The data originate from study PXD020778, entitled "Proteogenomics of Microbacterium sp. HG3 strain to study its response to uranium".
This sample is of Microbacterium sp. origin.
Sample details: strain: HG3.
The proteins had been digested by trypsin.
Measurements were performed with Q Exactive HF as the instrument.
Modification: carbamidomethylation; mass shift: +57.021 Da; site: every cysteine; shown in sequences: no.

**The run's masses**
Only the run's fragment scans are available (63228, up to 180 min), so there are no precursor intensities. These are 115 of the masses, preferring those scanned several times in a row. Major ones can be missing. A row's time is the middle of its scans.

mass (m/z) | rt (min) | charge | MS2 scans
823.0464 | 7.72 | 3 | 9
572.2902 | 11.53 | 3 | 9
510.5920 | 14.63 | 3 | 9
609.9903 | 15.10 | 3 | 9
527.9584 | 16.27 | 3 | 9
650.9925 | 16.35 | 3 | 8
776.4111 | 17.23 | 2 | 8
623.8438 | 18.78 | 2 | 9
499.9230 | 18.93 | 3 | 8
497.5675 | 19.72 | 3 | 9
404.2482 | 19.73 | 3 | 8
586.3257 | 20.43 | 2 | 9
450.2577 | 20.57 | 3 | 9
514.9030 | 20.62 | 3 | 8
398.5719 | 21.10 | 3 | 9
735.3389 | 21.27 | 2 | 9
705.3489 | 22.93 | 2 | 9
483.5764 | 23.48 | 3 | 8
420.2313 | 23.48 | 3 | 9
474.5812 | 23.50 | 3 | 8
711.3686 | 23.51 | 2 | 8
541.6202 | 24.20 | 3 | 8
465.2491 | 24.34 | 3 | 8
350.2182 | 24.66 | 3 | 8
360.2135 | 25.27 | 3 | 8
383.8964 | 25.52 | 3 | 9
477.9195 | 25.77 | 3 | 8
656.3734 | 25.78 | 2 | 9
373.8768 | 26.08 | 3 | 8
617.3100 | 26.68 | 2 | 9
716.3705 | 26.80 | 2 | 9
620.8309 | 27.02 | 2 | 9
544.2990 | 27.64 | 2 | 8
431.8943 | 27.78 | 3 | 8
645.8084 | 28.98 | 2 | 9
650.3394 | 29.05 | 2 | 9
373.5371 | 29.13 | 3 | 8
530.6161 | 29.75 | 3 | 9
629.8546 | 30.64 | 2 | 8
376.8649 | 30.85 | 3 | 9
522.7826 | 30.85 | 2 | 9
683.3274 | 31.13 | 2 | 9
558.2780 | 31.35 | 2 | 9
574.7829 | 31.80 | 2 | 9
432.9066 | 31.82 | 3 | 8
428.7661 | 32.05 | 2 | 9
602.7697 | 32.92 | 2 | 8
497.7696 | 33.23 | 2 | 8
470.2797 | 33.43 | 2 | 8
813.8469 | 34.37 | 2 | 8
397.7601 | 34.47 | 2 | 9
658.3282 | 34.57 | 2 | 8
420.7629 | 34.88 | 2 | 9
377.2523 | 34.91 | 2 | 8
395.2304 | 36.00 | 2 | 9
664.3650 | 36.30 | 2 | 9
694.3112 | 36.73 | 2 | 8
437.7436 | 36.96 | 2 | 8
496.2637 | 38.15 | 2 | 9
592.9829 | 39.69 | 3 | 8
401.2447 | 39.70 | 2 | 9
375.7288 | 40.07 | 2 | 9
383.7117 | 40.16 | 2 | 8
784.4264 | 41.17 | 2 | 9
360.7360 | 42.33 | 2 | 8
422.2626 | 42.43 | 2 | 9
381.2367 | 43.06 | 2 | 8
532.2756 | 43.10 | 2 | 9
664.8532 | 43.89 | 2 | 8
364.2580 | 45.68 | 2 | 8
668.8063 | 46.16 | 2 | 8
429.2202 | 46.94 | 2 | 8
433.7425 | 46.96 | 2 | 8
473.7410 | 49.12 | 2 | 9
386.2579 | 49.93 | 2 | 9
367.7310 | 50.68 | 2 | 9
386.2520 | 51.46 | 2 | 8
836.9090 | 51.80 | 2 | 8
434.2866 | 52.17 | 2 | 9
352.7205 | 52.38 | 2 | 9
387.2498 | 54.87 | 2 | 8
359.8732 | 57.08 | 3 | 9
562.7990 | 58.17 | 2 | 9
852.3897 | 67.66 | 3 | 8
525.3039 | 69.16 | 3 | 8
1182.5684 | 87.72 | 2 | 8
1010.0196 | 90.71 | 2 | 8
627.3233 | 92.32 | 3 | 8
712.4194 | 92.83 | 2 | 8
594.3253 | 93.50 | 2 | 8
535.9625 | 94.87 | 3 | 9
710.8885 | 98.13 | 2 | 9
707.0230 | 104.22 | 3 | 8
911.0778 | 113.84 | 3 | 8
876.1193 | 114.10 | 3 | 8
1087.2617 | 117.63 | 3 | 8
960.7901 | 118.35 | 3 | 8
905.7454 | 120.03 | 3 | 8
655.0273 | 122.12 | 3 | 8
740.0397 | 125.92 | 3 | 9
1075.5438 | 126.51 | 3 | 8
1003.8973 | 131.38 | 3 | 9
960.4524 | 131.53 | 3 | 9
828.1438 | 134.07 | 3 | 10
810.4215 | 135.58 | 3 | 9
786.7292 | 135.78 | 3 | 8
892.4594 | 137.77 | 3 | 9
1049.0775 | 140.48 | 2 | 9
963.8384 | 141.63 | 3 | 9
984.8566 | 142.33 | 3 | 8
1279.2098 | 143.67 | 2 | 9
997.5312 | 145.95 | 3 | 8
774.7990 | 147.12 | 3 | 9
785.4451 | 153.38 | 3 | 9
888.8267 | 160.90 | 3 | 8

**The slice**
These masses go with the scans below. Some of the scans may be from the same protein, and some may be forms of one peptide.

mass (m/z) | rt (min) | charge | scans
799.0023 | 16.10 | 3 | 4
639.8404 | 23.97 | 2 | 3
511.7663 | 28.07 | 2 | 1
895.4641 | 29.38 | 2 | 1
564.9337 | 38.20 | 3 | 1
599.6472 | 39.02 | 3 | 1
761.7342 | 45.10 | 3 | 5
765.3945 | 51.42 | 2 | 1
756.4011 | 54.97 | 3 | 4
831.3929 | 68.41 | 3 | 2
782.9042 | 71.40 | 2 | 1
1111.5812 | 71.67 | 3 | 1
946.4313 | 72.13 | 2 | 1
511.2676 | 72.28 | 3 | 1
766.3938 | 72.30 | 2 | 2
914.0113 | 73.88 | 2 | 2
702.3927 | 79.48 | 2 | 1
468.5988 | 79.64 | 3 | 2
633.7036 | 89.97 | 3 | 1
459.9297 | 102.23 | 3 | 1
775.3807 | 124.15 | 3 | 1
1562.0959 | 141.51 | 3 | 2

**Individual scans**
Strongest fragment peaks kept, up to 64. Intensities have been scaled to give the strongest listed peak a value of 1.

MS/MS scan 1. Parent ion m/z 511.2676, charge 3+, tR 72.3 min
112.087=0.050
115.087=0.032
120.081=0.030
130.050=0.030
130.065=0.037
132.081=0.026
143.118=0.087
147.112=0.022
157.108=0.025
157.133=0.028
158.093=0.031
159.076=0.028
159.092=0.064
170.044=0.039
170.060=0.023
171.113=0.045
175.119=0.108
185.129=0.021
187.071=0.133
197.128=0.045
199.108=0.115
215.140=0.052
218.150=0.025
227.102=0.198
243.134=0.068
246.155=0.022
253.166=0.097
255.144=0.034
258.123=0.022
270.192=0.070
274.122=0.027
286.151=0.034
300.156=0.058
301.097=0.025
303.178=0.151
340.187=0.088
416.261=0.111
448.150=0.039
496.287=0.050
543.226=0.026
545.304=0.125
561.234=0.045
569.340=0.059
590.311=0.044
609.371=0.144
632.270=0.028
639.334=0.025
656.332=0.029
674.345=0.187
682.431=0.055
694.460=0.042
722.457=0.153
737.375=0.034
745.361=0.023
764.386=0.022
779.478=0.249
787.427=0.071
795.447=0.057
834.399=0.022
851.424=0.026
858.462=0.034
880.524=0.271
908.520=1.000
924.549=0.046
Interpretation: ICGTEIALEEIGAR (confidence 90%)
Protein: DNA-(apurinic or apyrimidinic site) lyase (MLI01_08400, A0A4Y4B2F1, Microbacterium maritypicum)
Annotation: y1 +R 175.119, y2 +A 246.155, y3 +G 303.178, y4 +I 416.261, y5 +E 545.304, y6 +E 674.345, y7 +L 787.427, y8 +A 858.462, b2 +IC 274.122, b5 +GTE 561.234, b7 +IA 745.361, y1-H2O 157.108, y1-NH3 158.093, y3-NH3 286.151, y6-H2O 656.332, b5-H2O 543.226, int(EIG) 300.156, int(CGTE) 448.150, Imm-R-NH3 112.087

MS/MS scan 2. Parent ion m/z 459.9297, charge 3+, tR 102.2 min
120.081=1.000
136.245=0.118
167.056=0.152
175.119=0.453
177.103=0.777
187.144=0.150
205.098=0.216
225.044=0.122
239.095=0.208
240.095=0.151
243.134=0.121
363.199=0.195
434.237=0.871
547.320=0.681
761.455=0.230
Interpretation: GFIEGITLLASTR (confidence 50%) or GFLEGITLLASTR (confidence 50%)
Protein: alanine transaminase (F6W70_06010, A0AAD3ZZD8, Microbacterium maritypicum)
Annotation (best match): y1 +R 175.119, y3 +ST 363.199, y4 +A 434.237, y5 +L 547.320, y7 +TL 761.455, b2 +GF 205.098, a2 177.103, int(IE) 243.134, Imm-F 120.081

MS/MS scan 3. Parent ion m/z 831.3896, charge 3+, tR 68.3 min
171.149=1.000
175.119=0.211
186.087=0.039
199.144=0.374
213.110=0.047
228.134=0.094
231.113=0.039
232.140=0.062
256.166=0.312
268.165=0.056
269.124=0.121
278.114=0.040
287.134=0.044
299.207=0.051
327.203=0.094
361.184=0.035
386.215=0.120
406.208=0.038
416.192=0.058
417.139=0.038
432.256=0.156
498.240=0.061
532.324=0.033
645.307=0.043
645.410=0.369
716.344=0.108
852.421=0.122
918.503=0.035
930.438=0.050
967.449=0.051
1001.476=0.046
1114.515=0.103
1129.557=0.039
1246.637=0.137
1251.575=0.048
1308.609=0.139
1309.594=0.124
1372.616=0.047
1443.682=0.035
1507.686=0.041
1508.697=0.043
Interpretation: AGGTFPAVYNAANEQAVDAFHEGR (confidence 99%)
Protein: 1-deoxy-D-xylulose 5-phosphate reductoisomerase (dxr, A0AAD3X6X4, Microbacterium maritypicum)
Annotation: y1 +R 175.119, y2 +G 232.140, y3 +E 361.184, y4 +H 498.240, y5 +F 645.307, y6 +A 716.344, y7(2+) +D 416.192, y8 +V 930.438, y9 +A 1001.476, y10 +Q 1129.557, y12 +NE 1372.616, y13 +A 1443.682, b3 +AGG 186.087, b4 +T 287.134, b4-H2O 269.124, int(PAV) 268.165

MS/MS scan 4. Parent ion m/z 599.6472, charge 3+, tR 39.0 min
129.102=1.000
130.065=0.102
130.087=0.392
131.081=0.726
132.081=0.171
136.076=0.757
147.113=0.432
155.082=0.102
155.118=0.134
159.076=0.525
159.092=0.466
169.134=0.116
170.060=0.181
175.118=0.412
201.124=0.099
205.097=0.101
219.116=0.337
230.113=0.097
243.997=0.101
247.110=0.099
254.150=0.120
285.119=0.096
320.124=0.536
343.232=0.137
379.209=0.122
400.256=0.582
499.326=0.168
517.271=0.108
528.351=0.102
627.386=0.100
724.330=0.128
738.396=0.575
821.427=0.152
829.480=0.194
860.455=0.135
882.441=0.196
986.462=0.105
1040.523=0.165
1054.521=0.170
Interpretation: KMVIEYGM(+15.99)TTQVGPVK (confidence 98%)
Annotation: y1 +K 147.113, y3 +PV 343.232, y4 +G 400.256, y5 +V 499.326, y6 +Q 627.386, y8 +TT 829.480, y10(2+) +GM(+15.99) 517.271, b7 821.427, y1-H2O 129.102, y1-NH3 130.087, int(VGP) 254.150, Imm-Y 136.076

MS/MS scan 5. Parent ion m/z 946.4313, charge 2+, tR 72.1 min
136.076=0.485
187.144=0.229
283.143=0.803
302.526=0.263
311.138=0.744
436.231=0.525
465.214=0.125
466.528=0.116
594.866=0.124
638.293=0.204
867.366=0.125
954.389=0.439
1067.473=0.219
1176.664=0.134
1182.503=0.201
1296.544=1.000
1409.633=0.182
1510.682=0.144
Interpretation: FYATINDLSNDSDGGFR (confidence 99%)
Annotation: y4 436.231, y6 +SD 638.293, y8 +ND 867.366, y9 +S 954.389, y10 +L 1067.473, y11 +D 1182.503, y12 +N 1296.544, y13 +I 1409.633, y14 +T 1510.682, b2 +FY 311.138, b4-H2O 465.214, a2 283.143, Imm-Y 136.076

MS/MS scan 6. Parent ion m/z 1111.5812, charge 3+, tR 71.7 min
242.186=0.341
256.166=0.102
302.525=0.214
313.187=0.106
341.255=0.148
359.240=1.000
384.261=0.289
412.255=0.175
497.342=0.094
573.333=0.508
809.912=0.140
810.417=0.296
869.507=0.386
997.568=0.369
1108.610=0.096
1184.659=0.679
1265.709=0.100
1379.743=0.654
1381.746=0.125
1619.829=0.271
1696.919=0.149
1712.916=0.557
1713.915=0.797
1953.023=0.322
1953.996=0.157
Interpretation: no reliable match

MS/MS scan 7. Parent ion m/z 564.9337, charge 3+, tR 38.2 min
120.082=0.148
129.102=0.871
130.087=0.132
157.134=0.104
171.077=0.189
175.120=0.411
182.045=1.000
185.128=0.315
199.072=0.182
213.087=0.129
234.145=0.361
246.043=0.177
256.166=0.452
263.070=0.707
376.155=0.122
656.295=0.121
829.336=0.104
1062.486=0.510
Interpretation: DM(+15.99)LAALPTAHGYSDSK (confidence 90%)
Protein: alanine transaminase (F6W70_06010, A0AAD3ZZD8, Microbacterium maritypicum)
Annotation: y2 +SK 234.145, y6 656.295, y10 1062.486, b2 +DM(+15.99) 263.070, b3 +L 376.155, y1-H2O 129.102, y1-NH3 130.087, b2-CH4SO 199.072, int(LAA) 256.166

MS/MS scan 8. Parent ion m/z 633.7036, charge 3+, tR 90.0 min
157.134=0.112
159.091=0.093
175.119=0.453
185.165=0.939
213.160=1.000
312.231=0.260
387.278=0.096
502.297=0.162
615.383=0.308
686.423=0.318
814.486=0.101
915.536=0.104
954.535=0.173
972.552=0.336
Interpretation: VIVLGSTGSIGTQALDVIR (confidence 99%)
Protein: 1-deoxy-D-xylulose 5-phosphate reductoisomerase (dxr, A0AAD3X6X4, Microbacterium maritypicum)
Annotation: y1 +R 175.119, y3 +VI 387.278, y4 +D 502.297, y5 +L 615.383, y6 +A 686.423, y7 +Q 814.486, y8 +T 915.536, y9 +G 972.552, b2 +VI 213.160, b3 +V 312.231, y9-H2O 954.535, a2 185.165

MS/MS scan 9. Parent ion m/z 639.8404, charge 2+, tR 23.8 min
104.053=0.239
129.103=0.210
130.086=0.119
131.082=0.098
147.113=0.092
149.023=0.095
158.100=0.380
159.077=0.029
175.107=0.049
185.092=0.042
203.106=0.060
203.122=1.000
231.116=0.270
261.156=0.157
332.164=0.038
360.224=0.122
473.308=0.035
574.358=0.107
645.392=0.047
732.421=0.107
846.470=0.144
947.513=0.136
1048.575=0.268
Interpretation: MVTTNSATLVNK (confidence 99%)
Protein: 1-deoxy-D-xylulose 5-phosphate reductoisomerase (dxr, A0AAD3X6X4, Microbacterium maritypicum)
Annotation: y1 +K 147.113, y2 +N 261.156, y3 +V 360.224, y4 +L 473.308, y5 +T 574.358, y6 +A 645.392, y7 +S 732.421, y8 +N 846.470, y9 +T 947.513, b2 +MV 231.116, b3 +T 332.164, y1-H2O 129.103, y1-NH3 130.086, a2 203.122, int(SA-CO) 131.082, int(SA) 159.077, Imm-M 104.053

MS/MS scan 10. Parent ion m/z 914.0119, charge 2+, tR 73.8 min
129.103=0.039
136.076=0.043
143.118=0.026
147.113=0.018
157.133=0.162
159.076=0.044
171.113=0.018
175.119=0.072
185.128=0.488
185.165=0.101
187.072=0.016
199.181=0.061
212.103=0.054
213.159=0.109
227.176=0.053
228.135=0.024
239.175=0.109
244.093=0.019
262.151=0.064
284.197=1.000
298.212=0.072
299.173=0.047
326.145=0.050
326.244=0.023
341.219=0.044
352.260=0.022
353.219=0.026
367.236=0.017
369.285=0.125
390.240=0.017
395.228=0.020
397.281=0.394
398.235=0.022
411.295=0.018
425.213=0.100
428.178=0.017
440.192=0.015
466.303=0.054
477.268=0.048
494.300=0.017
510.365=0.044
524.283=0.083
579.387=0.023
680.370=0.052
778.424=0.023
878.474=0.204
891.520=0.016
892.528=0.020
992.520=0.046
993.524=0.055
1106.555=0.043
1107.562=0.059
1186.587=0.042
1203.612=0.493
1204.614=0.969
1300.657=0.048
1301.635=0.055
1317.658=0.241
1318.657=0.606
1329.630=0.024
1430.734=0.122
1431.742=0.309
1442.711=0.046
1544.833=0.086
Interpretation: ALVIINPNNPTGVVYSR (confidence 99%)
Protein: alanine transaminase (F6W70_06010, A0AAD3ZZD8, Microbacterium maritypicum)
Annotation: y1 +R 175.119, y2 +S 262.151, y3 +Y 425.213, y4 +V 524.283, y6 +GV 680.370, y8 +PT 878.474, y9 +N 992.520, y10 +N 1106.555, y11 +P 1203.612, y12 +N 1317.658, y13 +I 1430.734, b2 +AL 185.128, b3 +V 284.197, b4 +I 397.281, b5 +I 510.365, y11-NH3 1186.587, a2 157.133, a4 369.285, int(TG) 159.076, int(LV-CO) 185.165, int(II-CO) 199.181, int(NP) 212.103, int(LV) 213.159, int(II) 227.176, int(IN) 228.135, int(NPN) 326.145, int(LVI) 326.244, int(IIN) 341.219, int(NPNN) 440.192, Imm-Y 136.076, y9 isotope 993.524, y10 isotope 1107.562

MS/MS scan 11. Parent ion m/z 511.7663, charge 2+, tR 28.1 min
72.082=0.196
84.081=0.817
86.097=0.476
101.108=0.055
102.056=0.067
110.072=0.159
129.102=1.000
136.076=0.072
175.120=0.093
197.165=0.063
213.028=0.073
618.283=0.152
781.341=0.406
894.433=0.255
Interpretation: KLYWCPR (confidence 99%)
Protein: DNA-(apurinic or apyrimidinic site) lyase (MLI01_08400, A0A4Y4B2F1, Microbacterium maritypicum)
Annotation: y1 +R 175.120, y4 +WCP 618.283, y5 +Y 781.341, y6 +L 894.433, a1 101.108, Imm-K-NH3 84.081, Imm-L/I 86.097, Imm-Y 136.076

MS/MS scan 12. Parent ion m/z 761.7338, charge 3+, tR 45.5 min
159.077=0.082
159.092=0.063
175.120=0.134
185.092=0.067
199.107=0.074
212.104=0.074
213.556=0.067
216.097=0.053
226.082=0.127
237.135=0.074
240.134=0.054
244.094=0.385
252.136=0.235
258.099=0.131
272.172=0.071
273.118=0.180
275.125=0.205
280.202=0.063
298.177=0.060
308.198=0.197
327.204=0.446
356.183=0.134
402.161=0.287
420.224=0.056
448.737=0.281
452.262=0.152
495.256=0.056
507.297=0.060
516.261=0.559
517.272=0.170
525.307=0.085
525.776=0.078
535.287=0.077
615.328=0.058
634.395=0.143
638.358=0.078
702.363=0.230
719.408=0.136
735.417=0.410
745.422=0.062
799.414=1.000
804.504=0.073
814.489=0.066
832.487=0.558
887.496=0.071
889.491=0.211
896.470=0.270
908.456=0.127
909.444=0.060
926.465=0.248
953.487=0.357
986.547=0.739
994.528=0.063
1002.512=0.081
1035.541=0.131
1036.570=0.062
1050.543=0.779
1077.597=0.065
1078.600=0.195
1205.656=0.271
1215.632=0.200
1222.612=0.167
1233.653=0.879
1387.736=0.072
Interpretation: SANEPTKPTPPIPGPPSVPM(+15.99)PR (confidence 99%)
Annotation: y1 +R 175.120, y2 +P 272.172, y4 +PM(+15.99) 516.261, y5 +V 615.328, y6 +S 702.363, y7 +P 799.414, y8 +P 896.470, y8(2+) 448.737, y9 +G 953.487, y10 +P 1050.543, y10(2+) 525.776, b2 +SA 159.077, b3 +N 273.118, b4 +E 402.161, b9 926.465, b12 +PPI 1233.653, b14 +PG 1387.736, y4-CH4SO 452.262, y7-CH4SO 735.417, y9-CH4SO 889.491, y10-CH4SO 986.547, b9-H2O 908.456, b9-NH3 909.444, b12-H2O 1215.632, a12 1205.656, int(PS) 185.092, int(PT) 199.107, int(NE-CO) 216.097, int(NE-H2O) 226.082, int(NE) 244.094, int(PGP) 252.136, int(PPI) 308.198, int(PTK) 327.204, int(PTKPT) 525.307, int(PGPPSV) 535.287

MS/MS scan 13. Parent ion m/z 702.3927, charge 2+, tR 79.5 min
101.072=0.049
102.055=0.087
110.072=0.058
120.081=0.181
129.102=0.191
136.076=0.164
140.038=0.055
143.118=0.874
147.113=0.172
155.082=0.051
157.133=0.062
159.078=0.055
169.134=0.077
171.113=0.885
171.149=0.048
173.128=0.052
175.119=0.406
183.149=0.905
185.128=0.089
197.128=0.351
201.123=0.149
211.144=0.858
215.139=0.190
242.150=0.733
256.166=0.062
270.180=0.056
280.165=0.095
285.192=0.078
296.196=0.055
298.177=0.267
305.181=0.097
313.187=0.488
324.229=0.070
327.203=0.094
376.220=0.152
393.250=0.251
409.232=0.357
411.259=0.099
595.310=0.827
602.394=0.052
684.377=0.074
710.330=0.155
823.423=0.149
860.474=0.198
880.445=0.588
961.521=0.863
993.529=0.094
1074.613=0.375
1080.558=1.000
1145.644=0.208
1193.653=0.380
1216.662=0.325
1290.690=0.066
Interpretation: LPISLGLDWPHR (confidence 99%)
Protein: 1-deoxy-D-xylulose 5-phosphate reductoisomerase (dxr, A0AAD3X6X4, Microbacterium maritypicum)
Annotation: y1 +R 175.119, y3 +PH 409.232, y4 +W 595.310, y5 +D 710.330, y6 +L 823.423, y7 +G 880.445, y8 +L 993.529, y9 +S 1080.558, y10 +I 1193.653, y11 +P 1290.690, b2 +LP 211.144, b3 +I 324.229, b4 +S 411.259, b4-H2O 393.250, b10-H2O 1074.613, a2 183.149, int(LG-CO) 143.118, int(LG) 171.113, int(IS-CO) 173.128, int(IS) 201.123, int(PIS-H2O) 280.165, int(PIS) 298.177, Imm-H 110.072

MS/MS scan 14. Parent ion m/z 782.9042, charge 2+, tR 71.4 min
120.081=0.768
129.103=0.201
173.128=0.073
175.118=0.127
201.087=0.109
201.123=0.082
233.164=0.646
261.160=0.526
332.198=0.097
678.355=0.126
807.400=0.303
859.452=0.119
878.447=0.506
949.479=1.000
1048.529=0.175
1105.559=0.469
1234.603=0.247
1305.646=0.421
Interpretation: LSASTFRDNIDAVR (confidence 65%) or anything else (confidence 35%)
Annotation: y1 +R 175.118, b2 +LS 201.123, b8 878.447, b10 +NI 1105.559, a2 173.128, Imm-F 120.081

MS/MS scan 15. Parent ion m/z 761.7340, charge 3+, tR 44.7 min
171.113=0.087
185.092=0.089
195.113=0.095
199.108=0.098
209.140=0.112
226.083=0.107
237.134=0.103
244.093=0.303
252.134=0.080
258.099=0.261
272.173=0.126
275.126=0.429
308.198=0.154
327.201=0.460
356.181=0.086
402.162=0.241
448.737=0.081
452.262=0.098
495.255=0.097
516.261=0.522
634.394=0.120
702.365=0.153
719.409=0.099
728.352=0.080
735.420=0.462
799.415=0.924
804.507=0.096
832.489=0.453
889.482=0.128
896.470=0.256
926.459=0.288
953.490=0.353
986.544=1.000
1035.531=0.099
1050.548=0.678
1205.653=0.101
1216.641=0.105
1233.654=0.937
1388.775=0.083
The same precursor as scan 12. The peaks in common include that scan's y2, y4, y6, y7, y8, y8(2+), y9 and y10.
Interpretation: SANEPTKPTPPIPGPPSVPM(+15.99)PR (confidence 90%)
Annotation: y2 +PR 272.173, y4 +PM(+15.99) 516.261, y6 +SV 702.365, y7 +P 799.415, y8 +P 896.470, y8(2+) 448.737, y9 +G 953.490, y10 +P 1050.548, b4 402.162, b7 +PTK 728.352, b9 +PT 926.459, b12 +PPI 1233.654, y4-CH4SO 452.262, y7-CH4SO 735.420, y10-CH4SO 986.544, a12 1205.653, int(PT-CO) 171.113, int(PS) 185.092, int(PP) 195.113, int(PT) 199.108, int(NE-H2O) 226.083, int(NE) 244.093, int(PGP) 252.134, int(PPI) 308.198, int(PTK) 327.201

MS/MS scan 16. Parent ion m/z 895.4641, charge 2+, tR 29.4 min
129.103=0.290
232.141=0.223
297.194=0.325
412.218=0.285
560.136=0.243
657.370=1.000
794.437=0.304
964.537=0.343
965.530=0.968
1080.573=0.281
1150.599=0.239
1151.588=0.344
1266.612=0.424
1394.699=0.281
Interpretation: IDPAKDADGLHPTNLGR (confidence 90%)
Protein: Bifunctional protein FolD (folD, A0AAD3X315, Microbacterium maritypicum)
Annotation: y2 +GR 232.141, y6 657.370, y7 +H 794.437, y9 +GL 964.537, y11 +AD 1150.599, int(PAK) 297.194, int(DPAK) 412.218

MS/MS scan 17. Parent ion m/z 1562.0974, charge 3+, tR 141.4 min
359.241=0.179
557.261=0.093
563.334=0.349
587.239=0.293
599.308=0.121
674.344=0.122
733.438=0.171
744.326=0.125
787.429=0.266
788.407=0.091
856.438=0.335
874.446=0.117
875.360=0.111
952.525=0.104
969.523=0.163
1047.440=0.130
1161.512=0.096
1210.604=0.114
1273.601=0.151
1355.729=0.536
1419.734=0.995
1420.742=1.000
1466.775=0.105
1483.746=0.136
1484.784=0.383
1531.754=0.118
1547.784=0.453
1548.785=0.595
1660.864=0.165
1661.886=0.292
Interpretation: none found

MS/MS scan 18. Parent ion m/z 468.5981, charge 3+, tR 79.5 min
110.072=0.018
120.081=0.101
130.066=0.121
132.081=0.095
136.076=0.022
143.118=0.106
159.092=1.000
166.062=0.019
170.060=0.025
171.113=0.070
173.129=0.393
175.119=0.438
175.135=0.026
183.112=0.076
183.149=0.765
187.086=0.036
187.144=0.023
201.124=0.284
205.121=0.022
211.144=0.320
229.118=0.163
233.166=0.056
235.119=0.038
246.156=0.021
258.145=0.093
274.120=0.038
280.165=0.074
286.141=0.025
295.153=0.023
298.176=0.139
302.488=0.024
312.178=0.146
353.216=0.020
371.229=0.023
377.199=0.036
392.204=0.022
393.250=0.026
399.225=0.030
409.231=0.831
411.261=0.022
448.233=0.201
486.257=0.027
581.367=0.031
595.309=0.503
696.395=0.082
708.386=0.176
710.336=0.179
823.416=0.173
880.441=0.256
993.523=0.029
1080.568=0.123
The same neutral mass as scan 13, at another charge and at about the same time. The peaks in common include that scan's y1, y3, y4, y5, y6, y7, y8 and y9.
Interpretation: LPISLGLDWPHR (confidence 99%)
Protein: 1-deoxy-D-xylulose 5-phosphate reductoisomerase (dxr, A0AAD3X6X4, Microbacterium maritypicum)
Annotation: y1 +R 175.119, y2 +H 312.178, y3 +P 409.231, y3(2+) 205.121, y4 +W 595.309, y5 +D 710.336, y6 +L 823.416, y7 +G 880.441, y8 +L 993.523, y9 +S 1080.568, b2 +LP 211.144, b4 +IS 411.261, b6 +LG 581.367, y2-NH3 295.153, y3-NH3 392.204, b4-H2O 393.250, a2 183.149, int(LG-CO) 143.118, int(LG) 171.113, int(IS-CO) 173.129, int(IS-H2O) 183.112, int(IS) 201.124, int(LD) 229.118, int(PH) 235.119, int(SLG) 258.145, int(PIS-H2O) 280.165, int(GLD) 286.141, int(PIS) 298.176, int(ISLG) 371.229, int(LGLD) 399.225, Imm-H 110.072, Imm-W 159.092

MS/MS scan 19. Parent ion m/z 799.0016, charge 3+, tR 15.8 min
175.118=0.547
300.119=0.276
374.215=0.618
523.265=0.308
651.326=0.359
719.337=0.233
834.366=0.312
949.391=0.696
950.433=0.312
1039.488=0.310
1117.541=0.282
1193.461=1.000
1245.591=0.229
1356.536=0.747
Interpretation: HGISGAQSETAYDEDDSEEAQR (confidence 90%)
Annotation: y1 +R 175.118, y3 +AQ 374.215, y6 +SEE 719.337, y7 +D 834.366, y8 +D 949.391, y10 +DE 1193.461, y11 +Y 1356.536, b6 523.265, b7 +Q 651.326, b11 1039.488, b10-H2O 950.433

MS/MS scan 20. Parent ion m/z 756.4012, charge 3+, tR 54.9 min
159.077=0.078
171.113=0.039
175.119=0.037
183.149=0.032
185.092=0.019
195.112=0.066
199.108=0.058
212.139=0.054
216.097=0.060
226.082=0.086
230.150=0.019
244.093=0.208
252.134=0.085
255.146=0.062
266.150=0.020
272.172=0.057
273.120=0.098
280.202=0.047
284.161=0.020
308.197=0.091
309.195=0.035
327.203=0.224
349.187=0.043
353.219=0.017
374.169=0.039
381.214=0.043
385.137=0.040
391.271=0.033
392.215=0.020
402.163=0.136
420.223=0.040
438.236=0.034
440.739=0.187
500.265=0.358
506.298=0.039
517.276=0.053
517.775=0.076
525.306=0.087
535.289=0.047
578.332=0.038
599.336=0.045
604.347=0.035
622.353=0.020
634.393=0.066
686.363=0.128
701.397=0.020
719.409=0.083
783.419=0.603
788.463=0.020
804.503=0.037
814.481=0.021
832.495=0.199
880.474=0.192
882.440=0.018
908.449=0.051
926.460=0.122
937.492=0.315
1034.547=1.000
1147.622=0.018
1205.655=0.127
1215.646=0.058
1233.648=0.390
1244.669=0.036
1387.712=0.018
Against scan 12, the neutral mass is about 16.00 Da lighter. The peaks in common include scan 12's b2, b3, b4, b9, b12, b14, y1 and y2. Moved by the same mass: scan 12's y4 to 500.265, y5 to 599.336, y6 to 686.363, y7 to 783.419, y8 to 880.474.
Interpretation: SANEPTKPTPPIPGPPSVPMPR (confidence 99%)
Annotation: y1 +R 175.119, y2 +P 272.172, y4 +PM 500.265, y5 +V 599.336, y6 +S 686.363, y7 +P 783.419, y7(2+) 392.215, y8 +P 880.474, y8(2+) 440.739, y9 +G 937.492, y10 +P 1034.547, y10(2+) 517.775, y11 +I 1147.622, b2 +SA 159.077, b3 +N 273.120, b4 +E 402.163, b9 926.460, b12 +PPI 1233.648, b14 +PG 1387.712, y2-NH3 255.146, b4-NH3 385.137, b9-H2O 908.449, b12-H2O 1215.646, a4 374.169, a12 1205.655, int(PT-CO) 171.113, int(PS) 185.092, int(PP) 195.112, int(PT) 199.108, int(TK-H2O) 212.139, int(NE-CO) 216.097, int(NE-H2O) 226.082, int(TK) 230.150, int(NE) 244.093, int(PGP) 252.134, int(PSV-H2O) 266.150, int(PSV) 284.161, int(PPI) 308.197, int(PTK-H2O) 309.195, int(PTK) 327.203, int(PGPP) 349.187, int(PPSV) 381.214, int(PTPPI) 506.298, int(PTKPT) 525.306, int(PGPPSV) 535.289, int(PTKPTP) 622.353

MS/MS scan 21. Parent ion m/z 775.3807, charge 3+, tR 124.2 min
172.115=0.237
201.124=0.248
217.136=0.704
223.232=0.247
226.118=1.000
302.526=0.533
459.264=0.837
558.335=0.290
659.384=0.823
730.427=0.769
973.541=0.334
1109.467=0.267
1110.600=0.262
Interpretation: MSAFDELSLDLESGVATVGAGVR (confidence 90%)
Annotation: y5 459.264, y6 +V 558.335, y7 +T 659.384, y8 +A 730.427, y11 +SGV 973.541, b10 1109.467, int(LS) 201.124

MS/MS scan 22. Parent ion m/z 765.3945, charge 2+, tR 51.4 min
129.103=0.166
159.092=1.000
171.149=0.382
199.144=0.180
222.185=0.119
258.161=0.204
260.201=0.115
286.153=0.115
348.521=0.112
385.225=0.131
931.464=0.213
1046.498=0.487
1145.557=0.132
Interpretation: VVWVDGGGHTFEVK (confidence 90%)
Annotation: y9 931.464, y10 +D 1046.498, y11 +V 1145.557, b2 +VV 199.144, b3 +W 385.225, y1-H2O 129.103, a2 171.149, int(VW-CO) 258.161, int(VW) 286.153, Imm-W 159.092

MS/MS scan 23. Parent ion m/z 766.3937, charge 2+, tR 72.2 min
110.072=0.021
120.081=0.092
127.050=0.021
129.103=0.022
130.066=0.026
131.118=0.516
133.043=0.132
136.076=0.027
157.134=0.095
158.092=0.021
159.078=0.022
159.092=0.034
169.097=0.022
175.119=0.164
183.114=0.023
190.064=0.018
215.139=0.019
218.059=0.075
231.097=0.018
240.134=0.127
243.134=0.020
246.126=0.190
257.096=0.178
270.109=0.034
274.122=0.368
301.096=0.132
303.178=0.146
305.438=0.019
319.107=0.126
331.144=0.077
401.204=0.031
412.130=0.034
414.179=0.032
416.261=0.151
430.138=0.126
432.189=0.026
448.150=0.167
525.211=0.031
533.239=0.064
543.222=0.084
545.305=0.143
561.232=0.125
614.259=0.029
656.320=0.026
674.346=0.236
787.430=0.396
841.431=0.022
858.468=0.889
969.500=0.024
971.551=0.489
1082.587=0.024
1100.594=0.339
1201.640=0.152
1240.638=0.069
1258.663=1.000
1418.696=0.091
Same neutral mass as scan 1, in a different charge state and at about the same time. Shared peaks include that scan's b5, y1, y3, y4, y5, y6, y7 and y8.
Interpretation: ICGTEIALEEIGAR (confidence 99%)
Protein: DNA-(apurinic or apyrimidinic site) lyase (MLI01_08400, A0A4Y4B2F1, Microbacterium maritypicum)
Annotation: y1 +R 175.119, y3 +GA 303.178, y4 +I 416.261, y5 +E 545.305, y6 +E 674.346, y7 +L 787.430, y8 +A 858.468, y9 +I 971.551, y10 +E 1100.594, y11 +T 1201.640, y12 +G 1258.663, y13 +C 1418.696, b2 +IC 274.122, b3 +G 331.144, b4 +T 432.189, b5 +E 561.232, y1-NH3 158.092, y10-H2O 1082.587, b4-H2O 414.179, b5-H2O 543.222, a2 246.126, a5 533.239, int(GT) 159.078, int(CG-CO) 190.064, int(EI-CO) 215.139, int(CG) 218.059, int(TE) 231.097, int(EI) 243.134, int(CGT-H2O) 301.096, int(CGT) 319.107, int(GTEI) 401.204, int(CGTE) 448.150, Imm-C(cam) 133.043

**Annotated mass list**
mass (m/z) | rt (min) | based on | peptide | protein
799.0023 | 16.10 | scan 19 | HGISGAQSETAYDEDDSEEAQR | -
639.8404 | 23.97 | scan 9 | MVTTNSATLVNK | dxr
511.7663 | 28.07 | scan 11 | KLYWCPR | DNA-(apurinic or apyrimidinic site) lyase (A0A4Y4B2F1)
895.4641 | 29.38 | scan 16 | IDPAKDADGLHPTNLGR | folD
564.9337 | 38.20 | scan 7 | DM(+15.99)LAALPTAHGYSDSK | alanine transaminase (A0AAD3ZZD8)
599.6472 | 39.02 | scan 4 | KMVIEYGM(+15.99)TTQVGPVK | -
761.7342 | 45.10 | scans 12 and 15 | SANEPTKPTPPIPGPPSVPM(+15.99)PR | -
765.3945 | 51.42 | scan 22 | VVWVDGGGHTFEVK | -
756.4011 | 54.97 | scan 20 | SANEPTKPTPPIPGPPSVPMPR | -
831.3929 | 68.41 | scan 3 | AGGTFPAVYNAANEQAVDAFHEGR | dxr
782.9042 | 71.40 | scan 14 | LSASTFRDNIDAVR (uncertain) | -
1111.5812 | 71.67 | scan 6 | unknown | -
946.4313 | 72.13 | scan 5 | FYATINDLSNDSDGGFR | -
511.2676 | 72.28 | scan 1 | ICGTEIALEEIGAR | DNA-(apurinic or apyrimidinic site) lyase (A0A4Y4B2F1)
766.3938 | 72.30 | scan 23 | ICGTEIALEEIGAR | DNA-(apurinic or apyrimidinic site) lyase (A0A4Y4B2F1)
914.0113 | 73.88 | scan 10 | ALVIINPNNPTGVVYSR | alanine transaminase (A0AAD3ZZD8)
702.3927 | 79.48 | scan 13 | LPISLGLDWPHR | dxr
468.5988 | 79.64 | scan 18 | LPISLGLDWPHR | dxr
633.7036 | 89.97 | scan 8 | VIVLGSTGSIGTQALDVIR | dxr
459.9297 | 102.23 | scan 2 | GFIEGITLLASTR (I or L uncertain) | alanine transaminase (A0AAD3ZZD8)
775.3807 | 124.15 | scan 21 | MSAFDELSLDLESGVATVGAGVR | -
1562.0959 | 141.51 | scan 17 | unknown | -

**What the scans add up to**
- Scans 1, 11 and 23: 2 peptides of DNA-(apurinic or apyrimidinic site) lyase (MLI01_08400, A0A4Y4B2F1, Microbacterium maritypicum). These scans cover residues 309-329 of its 332 residues.
- Scans 2, 7 and 10: 3 peptides of alanine transaminase (F6W70_06010, A0AAD3ZZD8, Microbacterium maritypicum). These scans cover residues 60-75, 175-191 and 267-279 of its 408 residues.
- Scans 3, 8, 9, 13 and 18: 4 peptides of 1-deoxy-D-xylulose 5-phosphate reductoisomerase (dxr, A0AAD3X6X4, Microbacterium maritypicum). These scans cover residues 4-22, 181-192, 242-253 and 291-314 of its 360 residues.